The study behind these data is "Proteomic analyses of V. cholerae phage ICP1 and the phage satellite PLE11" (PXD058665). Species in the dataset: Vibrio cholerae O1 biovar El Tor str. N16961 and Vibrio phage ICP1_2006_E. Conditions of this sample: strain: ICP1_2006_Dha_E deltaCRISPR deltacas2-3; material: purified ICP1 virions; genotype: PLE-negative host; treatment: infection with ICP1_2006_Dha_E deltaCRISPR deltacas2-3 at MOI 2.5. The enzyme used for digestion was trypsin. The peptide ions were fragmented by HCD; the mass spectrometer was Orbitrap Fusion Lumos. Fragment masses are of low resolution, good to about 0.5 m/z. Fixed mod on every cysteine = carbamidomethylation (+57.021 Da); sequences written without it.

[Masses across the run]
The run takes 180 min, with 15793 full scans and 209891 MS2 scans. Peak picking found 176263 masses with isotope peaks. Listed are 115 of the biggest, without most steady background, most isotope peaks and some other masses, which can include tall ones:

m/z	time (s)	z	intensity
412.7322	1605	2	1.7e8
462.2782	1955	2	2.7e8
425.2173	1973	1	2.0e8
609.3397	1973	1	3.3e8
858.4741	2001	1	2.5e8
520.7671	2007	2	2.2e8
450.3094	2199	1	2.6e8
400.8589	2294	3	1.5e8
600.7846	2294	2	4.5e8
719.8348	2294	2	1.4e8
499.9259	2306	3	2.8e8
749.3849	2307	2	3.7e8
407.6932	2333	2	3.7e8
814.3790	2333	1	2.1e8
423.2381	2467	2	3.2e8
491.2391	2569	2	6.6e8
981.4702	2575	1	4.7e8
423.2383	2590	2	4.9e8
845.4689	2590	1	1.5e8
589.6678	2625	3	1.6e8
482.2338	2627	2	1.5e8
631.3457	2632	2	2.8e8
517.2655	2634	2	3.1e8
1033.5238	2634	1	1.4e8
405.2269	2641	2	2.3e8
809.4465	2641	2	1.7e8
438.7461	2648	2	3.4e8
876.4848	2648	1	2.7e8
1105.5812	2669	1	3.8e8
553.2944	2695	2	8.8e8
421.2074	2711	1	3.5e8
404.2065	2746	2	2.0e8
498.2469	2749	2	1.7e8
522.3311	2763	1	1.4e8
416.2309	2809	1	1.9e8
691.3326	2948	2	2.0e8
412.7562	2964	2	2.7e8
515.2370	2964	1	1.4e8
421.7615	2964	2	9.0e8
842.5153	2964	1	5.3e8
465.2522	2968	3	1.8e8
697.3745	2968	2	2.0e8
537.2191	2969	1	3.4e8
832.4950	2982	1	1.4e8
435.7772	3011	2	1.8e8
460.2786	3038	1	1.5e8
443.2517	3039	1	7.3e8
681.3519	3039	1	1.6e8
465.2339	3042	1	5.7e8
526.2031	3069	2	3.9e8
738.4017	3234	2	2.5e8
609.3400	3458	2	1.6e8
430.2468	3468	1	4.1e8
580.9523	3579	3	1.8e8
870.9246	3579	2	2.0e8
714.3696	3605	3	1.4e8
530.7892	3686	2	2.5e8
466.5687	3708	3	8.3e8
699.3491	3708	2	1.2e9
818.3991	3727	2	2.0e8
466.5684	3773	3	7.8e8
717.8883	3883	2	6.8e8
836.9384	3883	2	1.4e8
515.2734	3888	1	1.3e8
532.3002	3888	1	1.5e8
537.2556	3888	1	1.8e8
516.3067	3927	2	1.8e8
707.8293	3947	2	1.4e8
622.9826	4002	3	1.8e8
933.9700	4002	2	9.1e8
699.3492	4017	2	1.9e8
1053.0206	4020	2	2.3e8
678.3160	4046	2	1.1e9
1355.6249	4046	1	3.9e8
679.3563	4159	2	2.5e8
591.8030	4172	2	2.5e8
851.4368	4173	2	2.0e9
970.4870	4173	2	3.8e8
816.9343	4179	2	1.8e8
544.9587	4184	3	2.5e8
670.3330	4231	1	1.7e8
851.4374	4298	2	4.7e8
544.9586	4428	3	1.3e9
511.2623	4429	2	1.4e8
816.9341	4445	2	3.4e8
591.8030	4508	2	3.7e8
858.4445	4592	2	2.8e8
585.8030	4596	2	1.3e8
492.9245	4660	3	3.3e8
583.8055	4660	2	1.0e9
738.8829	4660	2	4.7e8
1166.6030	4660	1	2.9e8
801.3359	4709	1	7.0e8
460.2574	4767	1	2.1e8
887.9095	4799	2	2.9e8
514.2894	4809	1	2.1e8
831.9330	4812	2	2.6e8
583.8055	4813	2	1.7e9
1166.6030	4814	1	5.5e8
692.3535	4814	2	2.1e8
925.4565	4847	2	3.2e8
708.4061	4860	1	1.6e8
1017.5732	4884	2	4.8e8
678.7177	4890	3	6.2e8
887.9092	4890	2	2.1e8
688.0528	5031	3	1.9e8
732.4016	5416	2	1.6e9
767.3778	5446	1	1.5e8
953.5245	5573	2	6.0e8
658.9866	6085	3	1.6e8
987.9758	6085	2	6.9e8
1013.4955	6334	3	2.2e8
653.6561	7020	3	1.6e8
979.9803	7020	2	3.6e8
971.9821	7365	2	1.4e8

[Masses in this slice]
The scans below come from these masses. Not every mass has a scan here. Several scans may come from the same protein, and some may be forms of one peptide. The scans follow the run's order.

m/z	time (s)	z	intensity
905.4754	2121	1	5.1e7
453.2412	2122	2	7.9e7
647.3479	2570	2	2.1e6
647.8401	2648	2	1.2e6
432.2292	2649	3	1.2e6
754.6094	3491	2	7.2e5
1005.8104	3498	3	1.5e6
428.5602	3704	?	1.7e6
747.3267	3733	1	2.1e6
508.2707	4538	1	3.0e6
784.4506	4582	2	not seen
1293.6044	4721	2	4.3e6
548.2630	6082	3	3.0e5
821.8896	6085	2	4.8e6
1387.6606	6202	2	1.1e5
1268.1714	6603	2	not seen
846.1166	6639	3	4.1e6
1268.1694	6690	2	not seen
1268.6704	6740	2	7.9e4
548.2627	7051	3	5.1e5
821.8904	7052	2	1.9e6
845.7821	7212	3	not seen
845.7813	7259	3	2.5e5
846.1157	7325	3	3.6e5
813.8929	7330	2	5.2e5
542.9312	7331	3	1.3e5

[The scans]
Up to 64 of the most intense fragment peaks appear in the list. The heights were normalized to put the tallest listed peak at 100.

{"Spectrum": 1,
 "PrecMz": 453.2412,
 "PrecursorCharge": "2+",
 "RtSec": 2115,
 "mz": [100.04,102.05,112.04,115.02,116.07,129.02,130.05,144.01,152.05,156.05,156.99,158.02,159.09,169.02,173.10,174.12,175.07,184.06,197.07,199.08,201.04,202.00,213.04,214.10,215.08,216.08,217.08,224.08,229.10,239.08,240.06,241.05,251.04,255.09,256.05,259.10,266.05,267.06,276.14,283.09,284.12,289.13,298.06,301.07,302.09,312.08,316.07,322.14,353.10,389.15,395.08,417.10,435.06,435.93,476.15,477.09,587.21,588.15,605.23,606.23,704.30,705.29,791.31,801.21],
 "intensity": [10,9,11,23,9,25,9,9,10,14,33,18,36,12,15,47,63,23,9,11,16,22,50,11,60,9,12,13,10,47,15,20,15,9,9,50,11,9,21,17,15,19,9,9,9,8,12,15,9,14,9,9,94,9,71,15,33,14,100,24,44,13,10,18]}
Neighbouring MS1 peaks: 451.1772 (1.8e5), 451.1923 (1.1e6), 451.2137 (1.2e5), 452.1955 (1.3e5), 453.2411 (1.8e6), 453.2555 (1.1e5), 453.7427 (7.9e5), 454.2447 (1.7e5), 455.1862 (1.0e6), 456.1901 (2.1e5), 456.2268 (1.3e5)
Matched peaks:
- y1, 175.07
- y2, 276.14
- y3, 389.15
- y4, 476.15
- y4 2+, 239.08
- y5, 605.23
- y6, 704.30
- y7, 791.31
- b2, 202.00
- b3, 301.07
- y1-H2O, 156.99
- y2-NH3, 259.10
- b2-H2O, 184.06
- b3-H2O, 283.09
- a2, 174.12
- y4 13C, 477.09
- y5 13C, 606.23
- y6 13C, 705.29
Peptide candidates:
- NSVESITR - 0.99
Protein: Conserved structural protein (ORF84, F1D1A6, Vibrio phage ICP1)

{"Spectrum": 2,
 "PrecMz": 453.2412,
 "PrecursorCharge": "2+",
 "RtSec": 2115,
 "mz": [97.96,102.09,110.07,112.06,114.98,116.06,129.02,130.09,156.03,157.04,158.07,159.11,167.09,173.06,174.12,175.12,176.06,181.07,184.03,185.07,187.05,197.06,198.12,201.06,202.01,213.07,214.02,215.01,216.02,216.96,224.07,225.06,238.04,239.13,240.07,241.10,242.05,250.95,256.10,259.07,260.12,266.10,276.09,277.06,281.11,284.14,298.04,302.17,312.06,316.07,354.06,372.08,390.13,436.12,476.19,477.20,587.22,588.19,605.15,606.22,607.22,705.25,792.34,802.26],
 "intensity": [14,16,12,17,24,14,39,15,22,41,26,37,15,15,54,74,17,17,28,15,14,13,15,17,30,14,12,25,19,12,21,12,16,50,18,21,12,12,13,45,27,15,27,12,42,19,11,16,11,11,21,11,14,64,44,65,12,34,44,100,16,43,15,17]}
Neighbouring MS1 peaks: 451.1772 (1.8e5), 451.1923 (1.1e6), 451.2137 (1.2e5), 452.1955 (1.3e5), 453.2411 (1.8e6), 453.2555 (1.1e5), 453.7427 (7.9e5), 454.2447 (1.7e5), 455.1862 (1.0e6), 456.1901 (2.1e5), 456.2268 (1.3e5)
Same precursor as scan 1 and at about the same time. Recurring here: that scan's b2, y1, y2, y4, y4 2+ and y5.
Matched peaks:
- y1, 175.12
- y2, 276.09
- y4, 476.19
- y4 2+, 239.13
- y5, 605.15
- b2, 202.01
- y1-H2O, 157.04
- y5-H2O, 587.22
- b2-H2O, 184.03
- b3-NH3, 284.14
- a2, 174.12
Peptide candidates:
- NSVESITR - 0.98
Protein: Conserved structural protein (ORF84, F1D1A6, Vibrio phage ICP1)

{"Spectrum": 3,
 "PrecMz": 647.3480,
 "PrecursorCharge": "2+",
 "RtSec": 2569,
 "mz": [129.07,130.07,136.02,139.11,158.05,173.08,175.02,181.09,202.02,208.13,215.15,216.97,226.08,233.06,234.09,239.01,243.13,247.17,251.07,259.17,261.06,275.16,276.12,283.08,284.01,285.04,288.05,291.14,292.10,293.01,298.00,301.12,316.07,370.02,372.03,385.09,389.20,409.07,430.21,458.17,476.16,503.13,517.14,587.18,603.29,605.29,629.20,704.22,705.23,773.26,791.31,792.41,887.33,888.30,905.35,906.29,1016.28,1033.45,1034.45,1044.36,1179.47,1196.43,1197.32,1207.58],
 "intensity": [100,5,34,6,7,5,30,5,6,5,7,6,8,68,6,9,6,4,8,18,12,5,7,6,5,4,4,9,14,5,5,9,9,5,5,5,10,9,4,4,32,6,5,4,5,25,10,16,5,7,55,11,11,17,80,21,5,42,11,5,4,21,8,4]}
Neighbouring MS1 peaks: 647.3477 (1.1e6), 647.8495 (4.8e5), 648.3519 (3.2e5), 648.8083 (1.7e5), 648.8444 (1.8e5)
Relative to scan 1, this peptide measures about 388.21 Da heavier. Recurring here: scan 1's y1, y2, y4, y5, y6 and y7.
Matched peaks:
- y1, 175.02
- y2, 276.12
- y4, 476.16
- y5, 605.29
- y6, 704.22
- y7, 791.31
- y8, 905.35
- y9, 1033.45
- y9 2+, 517.14
- y10, 1196.43
- b2, 261.06
- b4, 503.13
- y1-NH3, 158.05
- y4-H2O, 458.17
- y5-H2O, 587.18
- y7-H2O, 773.26
- y10-NH3, 1179.47
- b2-H2O, 243.13
- a2, 233.06
- y3 or b3, 389.20
- b8-H2O or y8-H2O, 887.33
- b8-NH3 or y8-NH3, 888.30
- Y immonium, 136.02
- y6 13C, 705.23
- y7 13C, 792.41
- y8 13C, 906.29
- y9 13C, 1034.45
- y10 13C, 1197.32
Peptide candidates:
- PYKNSVESITR - 0.99
Protein: Conserved structural protein (ORF84, F1D1A6, Vibrio phage ICP1)

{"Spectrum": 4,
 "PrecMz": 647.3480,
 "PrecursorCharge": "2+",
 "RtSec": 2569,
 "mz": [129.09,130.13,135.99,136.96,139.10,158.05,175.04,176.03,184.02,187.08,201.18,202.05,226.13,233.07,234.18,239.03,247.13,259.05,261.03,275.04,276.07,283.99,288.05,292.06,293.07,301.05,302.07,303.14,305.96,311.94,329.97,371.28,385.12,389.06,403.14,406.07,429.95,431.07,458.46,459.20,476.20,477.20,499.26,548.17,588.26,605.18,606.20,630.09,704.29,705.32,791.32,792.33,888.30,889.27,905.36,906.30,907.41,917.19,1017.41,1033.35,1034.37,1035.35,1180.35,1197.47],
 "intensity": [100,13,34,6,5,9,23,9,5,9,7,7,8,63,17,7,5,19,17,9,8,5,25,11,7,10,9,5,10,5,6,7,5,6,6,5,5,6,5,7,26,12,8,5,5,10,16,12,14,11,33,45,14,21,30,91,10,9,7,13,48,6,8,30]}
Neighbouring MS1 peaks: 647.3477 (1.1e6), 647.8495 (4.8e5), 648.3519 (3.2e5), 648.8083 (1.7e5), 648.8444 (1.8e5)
The same precursor as scan 3 and at about the same time. The peaks in common include scan 3's y1, y2, y4, y5, y6, y7, y8 and y9.
Matched peaks:
- y1, 175.04
- y2, 276.07
- y4, 476.20
- y5, 605.18
- y6, 704.29
- y7, 791.32
- y8, 905.36
- y9, 1033.35
- b2, 261.03
- y1-NH3, 158.05
- y2-NH3, 259.05
- y4-NH3, 459.20
- y5-NH3, 588.26
- b8-NH3, 888.30
- a2, 233.07
- Y immonium, 135.99
Peptide candidates:
- PYKNSVESITR - 0.99
Protein: Conserved structural protein (ORF84, F1D1A6, Vibrio phage ICP1)

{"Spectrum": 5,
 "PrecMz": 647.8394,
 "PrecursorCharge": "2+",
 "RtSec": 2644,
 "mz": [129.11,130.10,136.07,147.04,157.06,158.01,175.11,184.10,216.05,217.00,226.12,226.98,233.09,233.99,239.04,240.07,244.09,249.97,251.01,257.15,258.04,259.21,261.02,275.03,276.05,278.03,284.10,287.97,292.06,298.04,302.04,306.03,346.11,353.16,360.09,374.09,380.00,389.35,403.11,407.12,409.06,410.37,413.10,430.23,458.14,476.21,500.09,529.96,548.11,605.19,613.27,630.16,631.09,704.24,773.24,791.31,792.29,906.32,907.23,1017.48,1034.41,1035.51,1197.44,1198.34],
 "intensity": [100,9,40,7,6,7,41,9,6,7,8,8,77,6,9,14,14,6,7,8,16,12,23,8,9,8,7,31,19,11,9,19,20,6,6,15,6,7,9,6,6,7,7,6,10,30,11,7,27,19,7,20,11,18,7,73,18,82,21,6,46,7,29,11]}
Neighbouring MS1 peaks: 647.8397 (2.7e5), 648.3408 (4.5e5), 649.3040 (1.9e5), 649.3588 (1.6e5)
Compared with scan 3, the neutral mass is about 0.98 Da heavier. Recurring here: that scan's b2, y1, y2, y4, y5, y6 and y7.
Matched peaks:
- y1, 175.11
- y2, 276.05
- y4, 476.21
- y5, 605.19
- y6, 704.24
- y7, 791.31
- y8, 906.32
- y9, 1034.41
- y10, 1197.44
- b2, 261.02
- y1-H2O, 157.06
- y1-NH3, 158.01
- y2-H2O, 258.04
- y4-H2O, 458.14
- y7-H2O, 773.24
- y9-NH3, 1017.48
- a2, 233.09
- Y immonium, 136.07
- y7 13C, 792.29
- y8 13C, 907.23
- y9 13C, 1035.51
- y10 13C, 1198.34
Peptide candidates:
- PYKN(deam)SVESITR - 0.98
Protein: Conserved structural protein (ORF84, F1D1A6, Vibrio phage ICP1)

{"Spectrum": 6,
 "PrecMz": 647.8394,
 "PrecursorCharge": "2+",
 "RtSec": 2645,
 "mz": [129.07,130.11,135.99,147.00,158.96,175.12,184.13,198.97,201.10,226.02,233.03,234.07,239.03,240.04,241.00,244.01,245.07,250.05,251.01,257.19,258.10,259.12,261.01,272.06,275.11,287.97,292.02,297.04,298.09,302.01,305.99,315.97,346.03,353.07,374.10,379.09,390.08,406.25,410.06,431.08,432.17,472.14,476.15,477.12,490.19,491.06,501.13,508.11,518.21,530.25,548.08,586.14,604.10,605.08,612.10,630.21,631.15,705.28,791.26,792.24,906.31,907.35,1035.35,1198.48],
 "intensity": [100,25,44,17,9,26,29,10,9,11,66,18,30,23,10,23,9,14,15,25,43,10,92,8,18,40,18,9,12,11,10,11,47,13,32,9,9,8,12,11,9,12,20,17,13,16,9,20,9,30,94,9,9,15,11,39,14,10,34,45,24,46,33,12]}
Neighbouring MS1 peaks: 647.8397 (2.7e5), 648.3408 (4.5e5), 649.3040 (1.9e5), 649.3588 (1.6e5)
The same precursor as scan 5 and at about the same time. The peaks in common include that scan's b2, y1, y4, y5 and y7.
Matched peaks:
- y1, 175.12
- y4, 476.15
- y5, 605.08
- y7, 791.26
- b2, 261.01
- b6 2+, 346.03
- y2-H2O, 258.10
- a2, 233.03
- y8 or b8, 906.31
- Y immonium, 135.99
Peptide candidates:
- PYKN(deam)SVESITR - 0.70
- something else - 0.30
Protein: Conserved structural protein (ORF84, F1D1A6, Vibrio phage ICP1), if the peptide is right

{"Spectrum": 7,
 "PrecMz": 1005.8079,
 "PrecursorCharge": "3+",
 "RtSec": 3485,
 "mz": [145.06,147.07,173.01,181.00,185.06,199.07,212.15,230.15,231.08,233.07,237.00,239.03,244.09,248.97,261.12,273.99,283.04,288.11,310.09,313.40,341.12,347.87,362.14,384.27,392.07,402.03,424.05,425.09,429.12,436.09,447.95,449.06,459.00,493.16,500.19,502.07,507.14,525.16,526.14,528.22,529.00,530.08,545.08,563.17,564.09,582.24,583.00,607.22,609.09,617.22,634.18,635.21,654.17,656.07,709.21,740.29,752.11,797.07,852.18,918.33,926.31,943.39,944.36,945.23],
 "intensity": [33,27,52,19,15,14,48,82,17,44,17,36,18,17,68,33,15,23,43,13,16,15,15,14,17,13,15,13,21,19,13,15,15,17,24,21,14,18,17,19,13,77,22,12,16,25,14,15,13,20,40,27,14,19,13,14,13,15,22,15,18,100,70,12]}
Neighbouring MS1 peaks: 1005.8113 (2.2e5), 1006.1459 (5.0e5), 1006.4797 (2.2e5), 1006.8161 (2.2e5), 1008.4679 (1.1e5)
Matched peaks:
- y1, 147.07
- y2, 310.09
- y5, 582.24
- y8, 943.39
- b2, 173.01
- b3, 273.99
- a2, 145.06
- y8 13C, 944.36
Peptide candidates:
- TATKPYYTM(ox)EDVNN(deam)DKAIPTYSNAYK - 0.25
- TATKPYYTM(ox)EDVN(deam)NDKAIPTYSNAYK - 0.20
- something else - 0.55
The peaks do not settle the modification site.
Protein: Conserved structural protein (ORF84, F1D1A6, Vibrio phage ICP1), if the peptide is right

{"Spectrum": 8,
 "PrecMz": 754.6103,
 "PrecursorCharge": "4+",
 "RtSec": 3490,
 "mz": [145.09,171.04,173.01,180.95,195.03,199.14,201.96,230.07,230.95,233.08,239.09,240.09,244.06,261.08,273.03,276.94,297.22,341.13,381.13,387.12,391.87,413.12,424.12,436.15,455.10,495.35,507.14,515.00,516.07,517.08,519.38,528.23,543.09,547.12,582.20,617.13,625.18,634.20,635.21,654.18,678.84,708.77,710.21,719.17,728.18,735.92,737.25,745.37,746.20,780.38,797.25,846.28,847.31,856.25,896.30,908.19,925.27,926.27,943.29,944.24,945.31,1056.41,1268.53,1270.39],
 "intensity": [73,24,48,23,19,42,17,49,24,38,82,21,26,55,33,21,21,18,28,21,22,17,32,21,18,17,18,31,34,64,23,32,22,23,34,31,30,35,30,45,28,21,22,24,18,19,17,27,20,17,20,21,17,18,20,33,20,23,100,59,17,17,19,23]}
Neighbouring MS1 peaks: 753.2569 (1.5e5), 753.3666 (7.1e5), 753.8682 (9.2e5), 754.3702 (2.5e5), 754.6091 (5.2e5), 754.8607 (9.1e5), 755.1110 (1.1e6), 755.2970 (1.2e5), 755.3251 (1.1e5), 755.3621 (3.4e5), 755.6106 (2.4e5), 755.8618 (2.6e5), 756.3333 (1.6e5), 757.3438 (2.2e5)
Matched peaks:
- y3, 381.13
- y5, 582.20
- y6, 745.37
- y7, 846.28
- y8, 943.29
- b2, 173.01
- b7 2+, 413.12
- b12 2+, 708.77
- b17 3+, 654.18
- a2, 145.09
- b8 or y8-NH3, 926.27
- y9 or b9-NH3, 1056.41
- y8 13C, 944.24
Peptide candidates:
- TATKPYYTM(ox)EDVNN(deam)DKAIPTYSNAYK - 0.45
- TATKPYYTM(ox)EDVN(deam)NDKAIPTYSNAYK - 0.35
- something else - 0.20
The peaks do not settle the modification site.
Protein: Conserved structural protein (ORF84, F1D1A6, Vibrio phage ICP1), if the peptide is right

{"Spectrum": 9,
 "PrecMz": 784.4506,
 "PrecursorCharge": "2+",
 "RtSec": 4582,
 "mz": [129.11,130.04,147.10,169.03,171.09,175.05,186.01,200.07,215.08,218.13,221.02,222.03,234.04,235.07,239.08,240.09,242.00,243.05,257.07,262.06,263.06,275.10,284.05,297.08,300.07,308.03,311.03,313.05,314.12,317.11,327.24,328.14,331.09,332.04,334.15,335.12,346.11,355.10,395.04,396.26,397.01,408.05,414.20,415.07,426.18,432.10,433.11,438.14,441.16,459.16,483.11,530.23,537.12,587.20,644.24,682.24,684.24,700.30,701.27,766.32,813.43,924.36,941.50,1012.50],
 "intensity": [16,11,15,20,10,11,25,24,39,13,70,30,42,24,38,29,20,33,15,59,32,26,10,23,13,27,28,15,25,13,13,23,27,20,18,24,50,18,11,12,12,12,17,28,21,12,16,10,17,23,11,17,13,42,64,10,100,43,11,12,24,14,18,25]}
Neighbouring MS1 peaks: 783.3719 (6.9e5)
Matched peaks:
- y1, 147.10
- y2, 218.13
- y3, 275.10
- y4, 346.11
- y5, 459.16
- y6, 530.23
- y7, 587.20
- y8, 700.30
- y9, 813.43
- y10, 941.50
- y11, 1012.50
- b2, 243.05
- b3, 300.07
- y2-H2O, 200.07
- y3-H2O, 257.07
- y4-H2O, 328.14
- y5-H2O, 441.16
- a2, 215.08
- y8 13C, 701.27
Peptide candidates:
- LEGQQAQILGAIAGAK - 0.99
Protein: Fructose-bisphosphate aldolase (VC_0478, Q9KUN7, Vibrio cholerae)

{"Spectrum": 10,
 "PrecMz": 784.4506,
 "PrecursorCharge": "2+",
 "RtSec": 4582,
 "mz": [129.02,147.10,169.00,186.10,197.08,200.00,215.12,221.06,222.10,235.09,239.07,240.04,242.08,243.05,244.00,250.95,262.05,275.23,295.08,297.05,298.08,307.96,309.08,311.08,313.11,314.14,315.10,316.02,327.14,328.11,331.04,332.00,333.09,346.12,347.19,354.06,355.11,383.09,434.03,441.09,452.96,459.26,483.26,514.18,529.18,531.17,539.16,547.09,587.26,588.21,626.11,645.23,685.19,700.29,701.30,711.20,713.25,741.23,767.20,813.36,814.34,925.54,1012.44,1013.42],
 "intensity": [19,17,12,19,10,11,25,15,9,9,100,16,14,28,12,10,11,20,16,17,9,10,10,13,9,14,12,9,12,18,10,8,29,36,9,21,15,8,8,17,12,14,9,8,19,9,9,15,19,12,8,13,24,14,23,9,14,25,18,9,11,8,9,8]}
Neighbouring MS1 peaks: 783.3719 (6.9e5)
The same precursor as scan 9 and at about the same time. Recurring here: scan 9's y1, y3, y4, y5, y7, y8, y9 and y11.
Matched peaks:
- y1, 147.10
- y3, 275.23
- y4, 346.12
- y5, 459.26
- y7, 587.26
- y8, 700.29
- y9, 813.36
- y11, 1012.44
- b2, 243.05
- y1-H2O, 129.02
- y4-H2O, 328.11
- b5-NH3, 539.16
- a2, 215.12
Peptide candidates:
- LEGQQAQILGAIAGAK - 0.99
Protein: Fructose-bisphosphate aldolase (VC_0478, Q9KUN7, Vibrio cholerae)

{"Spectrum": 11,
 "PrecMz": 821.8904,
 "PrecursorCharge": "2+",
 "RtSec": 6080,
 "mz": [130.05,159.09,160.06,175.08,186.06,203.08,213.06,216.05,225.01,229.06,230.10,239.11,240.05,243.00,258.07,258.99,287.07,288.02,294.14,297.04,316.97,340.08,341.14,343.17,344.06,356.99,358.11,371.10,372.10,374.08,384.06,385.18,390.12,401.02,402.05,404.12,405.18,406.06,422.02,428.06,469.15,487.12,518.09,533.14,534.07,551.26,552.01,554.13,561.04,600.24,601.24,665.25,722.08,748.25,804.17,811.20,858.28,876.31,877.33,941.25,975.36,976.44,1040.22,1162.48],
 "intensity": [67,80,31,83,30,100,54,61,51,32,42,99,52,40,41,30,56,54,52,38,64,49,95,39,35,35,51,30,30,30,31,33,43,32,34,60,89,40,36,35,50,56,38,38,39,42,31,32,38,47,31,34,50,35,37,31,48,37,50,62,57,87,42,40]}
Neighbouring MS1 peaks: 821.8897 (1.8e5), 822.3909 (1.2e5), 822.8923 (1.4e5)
Matched peaks:
- y2, 294.14
- y3, 422.02
- y4, 551.26
- y6, 811.20
- b2, 203.08
- b3, 316.97
- b2-NH3, 186.06
- a2, 175.08
- W immonium, 159.09
Peptide candidates:
- MANTWVEFLEQM(ox)K - 0.99
Protein: Uncharacterized protein ORF126 (ORF126, F1D1E9, Vibrio phage ICP1)

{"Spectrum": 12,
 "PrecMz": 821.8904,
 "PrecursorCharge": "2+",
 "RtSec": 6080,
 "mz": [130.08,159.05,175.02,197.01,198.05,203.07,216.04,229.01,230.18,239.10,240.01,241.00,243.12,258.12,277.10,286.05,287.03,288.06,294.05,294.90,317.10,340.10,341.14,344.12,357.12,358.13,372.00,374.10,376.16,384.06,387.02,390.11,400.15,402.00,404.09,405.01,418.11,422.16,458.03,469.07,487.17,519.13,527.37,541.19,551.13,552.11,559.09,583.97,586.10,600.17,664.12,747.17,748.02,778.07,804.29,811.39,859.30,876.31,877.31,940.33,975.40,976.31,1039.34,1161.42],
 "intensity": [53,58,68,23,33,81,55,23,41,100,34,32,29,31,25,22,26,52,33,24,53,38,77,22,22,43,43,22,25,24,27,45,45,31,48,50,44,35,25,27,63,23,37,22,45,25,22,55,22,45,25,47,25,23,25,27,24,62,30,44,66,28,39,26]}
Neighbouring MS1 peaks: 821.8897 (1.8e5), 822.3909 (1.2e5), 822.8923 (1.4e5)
The same precursor as scan 11 and at about the same time. Recurring here: that scan's b2, b3, y2, y3, y4 and y6.
Matched peaks:
- y2, 294.05
- y3, 422.16
- y4, 551.13
- y6, 811.39
- y7, 940.33
- y8, 1039.34
- b2, 203.07
- b3, 317.10
- b4, 418.11
- y2-NH3, 277.10
- y3-H2O, 404.09
- b4-H2O, 400.15
- b5-H2O, 586.10
- a2, 175.02
- a4, 390.11
- a7, 804.29
- y10 2+ or y5, 664.12
- W immonium, 159.05
Peptide candidates:
- MANTWVEFLEQM(ox)K - 0.99
Protein: Uncharacterized protein ORF126 (ORF126, F1D1E9, Vibrio phage ICP1)

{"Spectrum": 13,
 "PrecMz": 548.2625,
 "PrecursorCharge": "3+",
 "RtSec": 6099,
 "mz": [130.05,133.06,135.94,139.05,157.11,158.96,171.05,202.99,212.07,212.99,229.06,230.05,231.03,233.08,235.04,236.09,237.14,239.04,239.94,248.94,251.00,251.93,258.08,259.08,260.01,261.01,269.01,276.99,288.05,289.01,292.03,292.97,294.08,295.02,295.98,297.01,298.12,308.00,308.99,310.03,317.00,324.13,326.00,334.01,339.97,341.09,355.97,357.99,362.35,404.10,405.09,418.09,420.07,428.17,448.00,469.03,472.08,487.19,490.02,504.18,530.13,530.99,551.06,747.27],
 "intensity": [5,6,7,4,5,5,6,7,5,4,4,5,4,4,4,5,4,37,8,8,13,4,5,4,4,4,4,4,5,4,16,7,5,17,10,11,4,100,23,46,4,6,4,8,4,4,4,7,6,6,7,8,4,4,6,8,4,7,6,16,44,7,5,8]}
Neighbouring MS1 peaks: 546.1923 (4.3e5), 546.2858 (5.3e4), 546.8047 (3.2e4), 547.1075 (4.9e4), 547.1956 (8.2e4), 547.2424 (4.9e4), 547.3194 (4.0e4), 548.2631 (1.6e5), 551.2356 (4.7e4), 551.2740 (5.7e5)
The same neutral mass as scan 12, at another charge and at about the same time. The peaks in common include that scan's b2, b3 and b4.
Matched peaks:
- b2, 202.99
- b3, 317.00
- b4, 418.09
Peptide candidates:
- MANTWVEFLEQM(ox)K - 0.90
Protein: Uncharacterized protein ORF126 (ORF126, F1D1E9, Vibrio phage ICP1)

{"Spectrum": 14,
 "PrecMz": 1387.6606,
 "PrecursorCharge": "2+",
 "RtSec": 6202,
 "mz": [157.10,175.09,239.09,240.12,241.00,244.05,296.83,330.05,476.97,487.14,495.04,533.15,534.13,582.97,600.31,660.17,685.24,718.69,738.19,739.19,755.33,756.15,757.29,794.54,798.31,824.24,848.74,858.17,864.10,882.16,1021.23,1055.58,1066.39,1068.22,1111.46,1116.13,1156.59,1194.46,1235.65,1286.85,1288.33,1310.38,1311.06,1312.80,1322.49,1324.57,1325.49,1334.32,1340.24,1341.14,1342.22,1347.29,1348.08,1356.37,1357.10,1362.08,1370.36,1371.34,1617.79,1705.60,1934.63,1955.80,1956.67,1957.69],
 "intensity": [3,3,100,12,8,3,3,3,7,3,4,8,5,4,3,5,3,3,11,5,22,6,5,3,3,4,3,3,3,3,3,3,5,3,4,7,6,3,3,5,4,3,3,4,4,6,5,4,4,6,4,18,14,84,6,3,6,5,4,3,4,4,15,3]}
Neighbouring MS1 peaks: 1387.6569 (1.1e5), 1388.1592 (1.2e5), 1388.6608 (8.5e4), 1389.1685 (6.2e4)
Matched peaks: none made
Peptide candidates: no reliable match

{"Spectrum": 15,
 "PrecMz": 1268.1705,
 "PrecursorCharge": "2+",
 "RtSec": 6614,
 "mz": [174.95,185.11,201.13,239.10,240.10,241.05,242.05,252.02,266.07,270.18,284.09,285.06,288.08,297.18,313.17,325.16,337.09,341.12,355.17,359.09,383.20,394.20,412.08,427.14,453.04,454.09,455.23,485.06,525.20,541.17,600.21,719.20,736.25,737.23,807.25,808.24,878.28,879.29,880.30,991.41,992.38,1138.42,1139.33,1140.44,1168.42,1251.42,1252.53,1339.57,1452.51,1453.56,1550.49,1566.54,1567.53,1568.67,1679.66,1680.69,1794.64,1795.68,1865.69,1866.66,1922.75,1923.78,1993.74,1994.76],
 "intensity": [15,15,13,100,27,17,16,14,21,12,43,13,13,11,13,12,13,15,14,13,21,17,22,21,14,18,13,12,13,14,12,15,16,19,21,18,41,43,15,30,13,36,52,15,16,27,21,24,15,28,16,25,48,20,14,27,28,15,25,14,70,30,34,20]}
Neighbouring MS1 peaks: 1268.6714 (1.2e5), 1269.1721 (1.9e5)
Matched peaks:
- y1, 174.95
- y3, 485.06
- y5, 736.25
- y6, 807.25
- y7, 878.28
- y8, 991.41
- y9, 1138.42
- y10, 1251.42
- y12, 1452.51
- y13, 1566.54
- y14, 1679.66
- y22 2+, 1168.42
- b2, 201.13
- y5-NH3, 719.20
- b3-H2O, 284.09
- b4-H2O, 383.20
- b5-H2O, 454.09
- b6-H2O, 525.20
- y8 13C, 992.38
- y10 13C, 1252.53
Peptide candidates:
- LSTVAAAGANLNNSIFIAAHNYFR - 0.99
Protein: Conserved structural protein (ORF84, F1D1A6, Vibrio phage ICP1)

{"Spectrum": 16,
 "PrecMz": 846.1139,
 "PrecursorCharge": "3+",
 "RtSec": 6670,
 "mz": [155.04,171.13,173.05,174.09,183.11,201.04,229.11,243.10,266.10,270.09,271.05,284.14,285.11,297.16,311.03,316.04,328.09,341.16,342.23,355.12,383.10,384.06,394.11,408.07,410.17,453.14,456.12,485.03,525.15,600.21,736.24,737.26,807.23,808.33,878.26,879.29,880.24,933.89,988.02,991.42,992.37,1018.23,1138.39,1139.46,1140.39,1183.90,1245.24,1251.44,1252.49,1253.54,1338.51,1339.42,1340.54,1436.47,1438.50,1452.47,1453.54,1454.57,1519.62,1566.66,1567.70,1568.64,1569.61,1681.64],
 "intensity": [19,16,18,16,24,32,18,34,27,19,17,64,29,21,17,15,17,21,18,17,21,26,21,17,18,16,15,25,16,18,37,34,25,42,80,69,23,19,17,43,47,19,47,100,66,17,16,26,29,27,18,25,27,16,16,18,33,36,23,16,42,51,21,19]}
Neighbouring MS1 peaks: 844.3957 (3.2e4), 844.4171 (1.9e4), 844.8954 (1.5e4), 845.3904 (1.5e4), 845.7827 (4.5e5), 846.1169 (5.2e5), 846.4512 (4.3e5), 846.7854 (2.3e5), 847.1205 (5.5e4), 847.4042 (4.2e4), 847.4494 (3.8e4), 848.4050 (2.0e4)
Matched peaks:
- y3 2+, 243.10
- y4, 600.21
- y5, 737.26
- y6, 808.33
- y7, 879.29
- y8, 992.37
- y9, 1139.46
- y10, 1252.49
- y12, 1453.54
- y13, 1567.70
- y16 2+, 933.89
- b2, 201.04
- b2-H2O, 183.11
- b3-H2O, 284.14
- b4-H2O, 383.10
- b6-H2O, 525.15
- a2, 173.05
- y7 13C, 880.24
- y9 13C, 1140.39
- y10 13C, 1253.54
- y12 13C, 1454.57
Peptide candidates:
- LSTVAAAGANLNNSIFIAAHN(deam)YFR - 0.80
- LSTVAAAGANLNNSIFIAAHNYFR at M+1 - 0.05
- something else - 0.15
The 1 Da shift has two readings: isotope or deamidation.
Protein: Conserved structural protein (ORF84, F1D1A6, Vibrio phage ICP1)

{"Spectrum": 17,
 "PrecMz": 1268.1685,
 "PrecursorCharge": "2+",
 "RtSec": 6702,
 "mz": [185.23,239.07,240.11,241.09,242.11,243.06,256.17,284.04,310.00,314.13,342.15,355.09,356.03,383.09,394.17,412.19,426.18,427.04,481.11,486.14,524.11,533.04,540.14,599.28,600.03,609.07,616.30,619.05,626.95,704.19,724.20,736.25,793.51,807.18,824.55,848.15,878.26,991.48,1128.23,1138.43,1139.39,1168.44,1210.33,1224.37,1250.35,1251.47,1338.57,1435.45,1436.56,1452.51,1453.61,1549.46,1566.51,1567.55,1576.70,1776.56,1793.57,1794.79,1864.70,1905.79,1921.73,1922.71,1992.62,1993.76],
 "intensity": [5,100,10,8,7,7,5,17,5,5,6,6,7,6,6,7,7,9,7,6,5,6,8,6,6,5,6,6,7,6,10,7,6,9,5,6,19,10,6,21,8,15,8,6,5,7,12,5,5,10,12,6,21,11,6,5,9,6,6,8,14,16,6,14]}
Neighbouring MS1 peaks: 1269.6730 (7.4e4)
The same precursor as scan 15. Shared peaks include scan 15's y6, y7, y8, y9, y10, y12, y13 and y22 2+.
Matched peaks:
- y4, 599.28
- y5, 736.25
- y6, 807.18
- y7, 878.26
- y8, 991.48
- y9, 1138.43
- y10, 1251.47
- y11, 1338.57
- y12, 1452.51
- y13, 1566.51
- y15, 1793.57
- y16, 1864.70
- y17, 1921.73
- y22 2+, 1168.44
- y12-NH3, 1435.45
- y13-NH3, 1549.46
- y15-NH3, 1776.56
- b3-H2O, 284.04
- b4-H2O, 383.09
- b9-H2O, 724.20
- y9 13C, 1139.39
- y12-NH3 13C, 1436.56
- y12 13C, 1453.61
- y13 13C, 1567.55
- y17 13C, 1922.71
Peptide candidates:
- LSTVAAAGANLNNSIFIAAHNYFR - 0.99
Protein: Conserved structural protein (ORF84, F1D1A6, Vibrio phage ICP1)

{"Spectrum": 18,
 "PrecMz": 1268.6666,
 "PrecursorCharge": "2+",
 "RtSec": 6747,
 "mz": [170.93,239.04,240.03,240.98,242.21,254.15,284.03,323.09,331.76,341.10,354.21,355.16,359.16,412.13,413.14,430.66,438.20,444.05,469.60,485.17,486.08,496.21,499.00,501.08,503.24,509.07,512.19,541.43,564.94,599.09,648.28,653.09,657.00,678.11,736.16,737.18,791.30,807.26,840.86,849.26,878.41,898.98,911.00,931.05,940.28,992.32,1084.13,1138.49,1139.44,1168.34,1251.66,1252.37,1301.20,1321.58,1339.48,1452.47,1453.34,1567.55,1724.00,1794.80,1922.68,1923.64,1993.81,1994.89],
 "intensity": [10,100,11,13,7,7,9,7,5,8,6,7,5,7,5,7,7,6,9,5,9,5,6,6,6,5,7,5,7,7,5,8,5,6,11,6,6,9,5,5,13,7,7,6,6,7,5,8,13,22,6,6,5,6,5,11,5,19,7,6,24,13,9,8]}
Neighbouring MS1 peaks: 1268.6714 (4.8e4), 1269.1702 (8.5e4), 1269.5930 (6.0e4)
Compared with scan 15, this peptide measures about 0.99 Da heavier. The peaks in common include that scan's y3, y5, y6, y7, y9, y10, y12 and y22 2+.
Matched peaks:
- y3, 485.17
- y4, 599.09
- y5, 736.16
- y6, 807.26
- y7, 878.41
- y9, 1138.49
- y10, 1251.66
- y12, 1452.47
- y13, 1567.55
- y14 2+, 840.86
- y15, 1794.80
- y17, 1922.68
- y18, 1993.81
- y22 2+, 1168.34
- y11-NH3, 1321.58
- b3-H2O, 284.03
- b8-H2O, 653.09
- a5, 444.05
- y5 13C, 737.18
- y12 13C, 1453.34
- y17 13C, 1923.64
- y18 13C, 1994.89
Peptide candidates:
- LSTVAAAGANLN(deam)NSIFIAAHNYFR - 0.65
- LSTVAAAGANLNN(deam)SIFIAAHNYFR - 0.20
- something else - 0.15
The peaks do not settle the modification site.
Protein: Conserved structural protein (ORF84, F1D1A6, Vibrio phage ICP1)

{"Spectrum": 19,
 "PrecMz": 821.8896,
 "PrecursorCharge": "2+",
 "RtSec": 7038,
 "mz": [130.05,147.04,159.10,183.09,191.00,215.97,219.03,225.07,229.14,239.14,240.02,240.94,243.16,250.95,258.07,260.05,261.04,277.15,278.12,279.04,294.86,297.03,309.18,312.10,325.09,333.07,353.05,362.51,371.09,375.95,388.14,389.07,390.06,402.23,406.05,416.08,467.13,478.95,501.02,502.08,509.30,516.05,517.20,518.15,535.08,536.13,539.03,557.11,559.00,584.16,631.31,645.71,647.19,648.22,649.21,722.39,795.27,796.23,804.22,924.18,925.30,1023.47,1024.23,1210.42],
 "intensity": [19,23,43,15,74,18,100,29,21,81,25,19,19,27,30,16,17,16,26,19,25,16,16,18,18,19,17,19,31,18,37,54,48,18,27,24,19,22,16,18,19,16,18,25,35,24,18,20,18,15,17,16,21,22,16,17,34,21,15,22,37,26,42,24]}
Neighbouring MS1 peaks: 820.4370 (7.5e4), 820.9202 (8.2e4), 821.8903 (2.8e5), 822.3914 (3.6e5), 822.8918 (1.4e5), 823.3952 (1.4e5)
Matched peaks:
- y1, 147.04
- y2, 278.12
- y4, 535.08
- y5, 648.22
- y6, 795.27
- y8, 1023.47
- b2, 219.03
- b3, 333.07
- y1-NH3, 130.05
- y2-H2O, 260.05
- y2-NH3, 261.04
- y3-H2O, 388.14
- y4-H2O, 517.20
- y4-NH3, 518.15
- b4-H2O, 416.08
- a2, 191.00
- y3 or a4, 406.05
- W immonium, 159.10
- y6 13C, 796.23
Peptide candidates:
- M(ox)ANTWVEFLEQMK - 0.99
Protein: Uncharacterized protein ORF126 (ORF126, F1D1E9, Vibrio phage ICP1)

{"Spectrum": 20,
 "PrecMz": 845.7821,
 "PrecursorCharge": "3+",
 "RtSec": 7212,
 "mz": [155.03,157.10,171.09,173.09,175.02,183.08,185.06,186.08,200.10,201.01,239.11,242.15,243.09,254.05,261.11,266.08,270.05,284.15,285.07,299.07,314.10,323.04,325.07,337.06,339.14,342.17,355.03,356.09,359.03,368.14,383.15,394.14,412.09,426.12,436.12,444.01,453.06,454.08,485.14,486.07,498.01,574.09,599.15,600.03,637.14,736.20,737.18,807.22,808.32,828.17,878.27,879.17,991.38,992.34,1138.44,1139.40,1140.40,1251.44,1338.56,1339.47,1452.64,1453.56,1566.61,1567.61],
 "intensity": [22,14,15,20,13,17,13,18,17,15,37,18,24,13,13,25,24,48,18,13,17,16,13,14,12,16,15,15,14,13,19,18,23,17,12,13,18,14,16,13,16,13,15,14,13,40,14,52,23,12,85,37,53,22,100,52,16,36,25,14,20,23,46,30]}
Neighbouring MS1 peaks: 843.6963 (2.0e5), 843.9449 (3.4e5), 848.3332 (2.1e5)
Same neutral mass as scan 15, at another charge, but 10 min later. The peaks in common include that scan's y5, y6, y7, y8, y9, y10, y12 and y13.
Matched peaks:
- y1, 175.02
- y3, 485.14
- y3 2+, 243.09
- y4, 599.15
- y5, 736.20
- y6, 807.22
- y7, 878.27
- y8, 991.38
- y9, 1138.44
- y10, 1251.44
- y11, 1338.56
- y12, 1452.64
- y13, 1566.61
- b4-H2O, 383.15
- a2, 173.09
- y5 13C, 737.18
- y6 13C, 808.32
- y7 13C, 879.17
- y8 13C, 992.34
- y9 13C, 1139.40
- y11 13C, 1339.47
- y13 13C, 1567.61
Peptide candidates:
- LSTVAAAGANLNNSIFIAAHNYFR - 0.99
Protein: Conserved structural protein (ORF84, F1D1A6, Vibrio phage ICP1)

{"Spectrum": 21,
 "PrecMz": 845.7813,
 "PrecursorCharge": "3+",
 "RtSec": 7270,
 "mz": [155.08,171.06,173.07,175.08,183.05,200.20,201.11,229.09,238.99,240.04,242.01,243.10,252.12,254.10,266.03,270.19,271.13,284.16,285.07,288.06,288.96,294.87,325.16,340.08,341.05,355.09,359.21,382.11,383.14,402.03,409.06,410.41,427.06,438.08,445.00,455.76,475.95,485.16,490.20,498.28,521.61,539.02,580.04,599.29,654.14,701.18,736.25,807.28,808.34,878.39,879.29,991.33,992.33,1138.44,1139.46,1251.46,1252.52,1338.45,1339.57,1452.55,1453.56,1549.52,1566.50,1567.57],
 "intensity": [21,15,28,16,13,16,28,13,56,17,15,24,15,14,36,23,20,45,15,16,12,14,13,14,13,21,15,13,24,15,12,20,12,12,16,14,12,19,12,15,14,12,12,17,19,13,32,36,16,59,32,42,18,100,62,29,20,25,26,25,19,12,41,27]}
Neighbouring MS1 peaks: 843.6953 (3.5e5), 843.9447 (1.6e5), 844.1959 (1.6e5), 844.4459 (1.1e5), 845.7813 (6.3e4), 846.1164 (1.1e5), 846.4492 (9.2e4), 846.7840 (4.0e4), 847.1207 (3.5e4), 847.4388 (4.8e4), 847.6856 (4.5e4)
The same neutral mass as scan 17, at another charge, but 9 min later. Recurring here: that scan's y6, y7, y8, y9, y10, y11, y12 and y13.
Matched peaks:
- y1, 175.08
- y3 2+, 243.10
- y5, 736.25
- y6, 807.28
- y7, 878.39
- y8, 991.33
- y9, 1138.44
- y10, 1251.46
- y11, 1338.45
- y12, 1452.55
- y13, 1566.50
- b2-H2O, 183.05
- b4-H2O, 383.14
- a2, 173.07
- b2 or b4 2+, 201.11
- b13 2+ or y4, 599.29
- y6 13C, 808.34
- y7 13C, 879.29
- y8 13C, 992.33
- y9 13C, 1139.46
- y10 13C, 1252.52
- y11 13C, 1339.57
- y12 13C, 1453.56
- y13 13C, 1567.57
Peptide candidates:
- LSTVAAAGANLNNSIFIAAHNYFR - 0.99
Protein: Conserved structural protein (ORF84, F1D1A6, Vibrio phage ICP1)

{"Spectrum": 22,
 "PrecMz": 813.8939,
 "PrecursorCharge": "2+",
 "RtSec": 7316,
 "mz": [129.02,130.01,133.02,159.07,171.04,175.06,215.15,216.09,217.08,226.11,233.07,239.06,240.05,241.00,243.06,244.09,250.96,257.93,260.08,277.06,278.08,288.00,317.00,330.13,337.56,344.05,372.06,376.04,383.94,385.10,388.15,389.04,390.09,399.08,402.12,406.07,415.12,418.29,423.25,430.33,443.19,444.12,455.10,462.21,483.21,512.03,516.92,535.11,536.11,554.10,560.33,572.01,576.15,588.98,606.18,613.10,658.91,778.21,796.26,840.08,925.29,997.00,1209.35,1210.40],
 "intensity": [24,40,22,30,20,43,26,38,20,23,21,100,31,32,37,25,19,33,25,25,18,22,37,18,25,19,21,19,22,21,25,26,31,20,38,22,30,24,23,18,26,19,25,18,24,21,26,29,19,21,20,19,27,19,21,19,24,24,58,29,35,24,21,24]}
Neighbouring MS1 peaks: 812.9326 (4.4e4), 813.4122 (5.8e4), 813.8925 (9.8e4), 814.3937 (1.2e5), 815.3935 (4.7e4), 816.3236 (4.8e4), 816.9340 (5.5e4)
Compared with scan 11, this peptide measures about 15.99 Da lighter. Shared peaks include scan 11's b3. Shifted by that mass: that scan's y3 to 406.07, y4 to 535.11.
Matched peaks:
- y3, 406.07
- y4, 535.11
- y9, 1209.35
- b3, 317.00
- b4, 418.29
- y1-H2O, 129.02
- y2-H2O, 260.08
- y3-H2O, 388.15
- a2, 175.06
- a4, 390.09
- a5, 576.15
- W immonium, 159.07
Peptide candidates:
- MANTWVEFLEQMK - 0.98
Protein: Uncharacterized protein ORF126 (ORF126, F1D1E9, Vibrio phage ICP1)

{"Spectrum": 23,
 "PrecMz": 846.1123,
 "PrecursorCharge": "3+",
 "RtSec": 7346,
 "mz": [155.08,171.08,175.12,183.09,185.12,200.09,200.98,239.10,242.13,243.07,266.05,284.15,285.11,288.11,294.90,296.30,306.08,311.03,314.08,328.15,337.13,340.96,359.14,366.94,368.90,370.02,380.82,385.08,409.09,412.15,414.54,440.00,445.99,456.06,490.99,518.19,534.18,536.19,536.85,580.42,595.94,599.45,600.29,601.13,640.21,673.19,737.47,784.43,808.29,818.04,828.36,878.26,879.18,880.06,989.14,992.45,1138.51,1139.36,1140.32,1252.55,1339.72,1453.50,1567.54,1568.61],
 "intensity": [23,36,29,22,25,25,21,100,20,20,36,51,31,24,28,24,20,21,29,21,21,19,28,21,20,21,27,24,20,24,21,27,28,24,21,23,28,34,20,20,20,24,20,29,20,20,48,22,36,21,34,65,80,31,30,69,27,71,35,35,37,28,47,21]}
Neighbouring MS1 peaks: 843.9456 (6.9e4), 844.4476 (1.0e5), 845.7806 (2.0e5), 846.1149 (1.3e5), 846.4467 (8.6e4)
Matched peaks:
- y1, 175.12
- y5, 737.47
- y6, 808.29
- y7, 879.18
- y8, 992.45
- y9, 1139.36
- y10, 1252.55
- y11, 1339.72
- y12, 1453.50
- y13, 1567.54
- y13 2+, 784.43
- b13 2+, 599.45
- b2-H2O, 183.09
- b3-H2O, 284.15
- y7 13C, 880.06
- y9 13C, 1140.32
- y13 13C, 1568.61
Peptide candidates:
- LSTVAAAGANLNNSIFIAAHN(deam)YFR - 0.90
Protein: Conserved structural protein (ORF84, F1D1A6, Vibrio phage ICP1)

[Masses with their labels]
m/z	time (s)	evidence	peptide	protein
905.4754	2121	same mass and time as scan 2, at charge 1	NSVESITR	ORF84
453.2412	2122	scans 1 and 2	NSVESITR	ORF84
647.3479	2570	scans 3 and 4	PYKNSVESITR	ORF84
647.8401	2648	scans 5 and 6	PYKN(deam)SVESITR	ORF84
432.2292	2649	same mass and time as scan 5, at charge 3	PYKN(deam)SVESITR	ORF84
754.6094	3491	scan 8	TATKPYYTM(ox)EDVNN(deam)DKAIPTYSNAYK (only a guess)	ORF84, if the peptide is right
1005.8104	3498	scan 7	TATKPYYTM(ox)EDVNN(deam)DKAIPTYSNAYK (only a guess)	ORF84, if the peptide is right
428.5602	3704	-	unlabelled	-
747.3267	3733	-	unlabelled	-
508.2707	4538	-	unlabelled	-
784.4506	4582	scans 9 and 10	LEGQQAQILGAIAGAK	Fructose-bisphosphate aldolase (Q9KUN7)
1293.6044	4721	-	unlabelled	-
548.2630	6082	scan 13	MANTWVEFLEQM(ox)K	ORF126
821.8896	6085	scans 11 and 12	MANTWVEFLEQM(ox)K	ORF126
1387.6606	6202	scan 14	unlabelled	-
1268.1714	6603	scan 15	LSTVAAAGANLNNSIFIAAHNYFR	ORF84
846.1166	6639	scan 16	LSTVAAAGANLNNSIFIAAHN(deam)YFR (uncertain)	ORF84
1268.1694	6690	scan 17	LSTVAAAGANLNNSIFIAAHNYFR	ORF84
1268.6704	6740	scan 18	LSTVAAAGANLN(deam)NSIFIAAHNYFR (site uncertain)	ORF84
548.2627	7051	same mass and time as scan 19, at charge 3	M(ox)ANTWVEFLEQMK	ORF126
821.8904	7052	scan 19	M(ox)ANTWVEFLEQMK	ORF126
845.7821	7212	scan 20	LSTVAAAGANLNNSIFIAAHNYFR	ORF84
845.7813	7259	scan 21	LSTVAAAGANLNNSIFIAAHNYFR	ORF84
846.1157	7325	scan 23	LSTVAAAGANLNNSIFIAAHN(deam)YFR	ORF84
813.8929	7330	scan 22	MANTWVEFLEQMK	ORF126
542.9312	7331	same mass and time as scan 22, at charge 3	MANTWVEFLEQMK	ORF126

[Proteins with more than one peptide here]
- Scans 1, 2, 3, 4, 5, 15, 16, 17, 18, 20, 21 and 23: 3 peptides of Conserved structural protein (ORF84, F1D1A6, Vibrio phage ICP1). These scans cover residues 2-36 of its 463 residues. Scans 6, 7 and 8 may belong here too.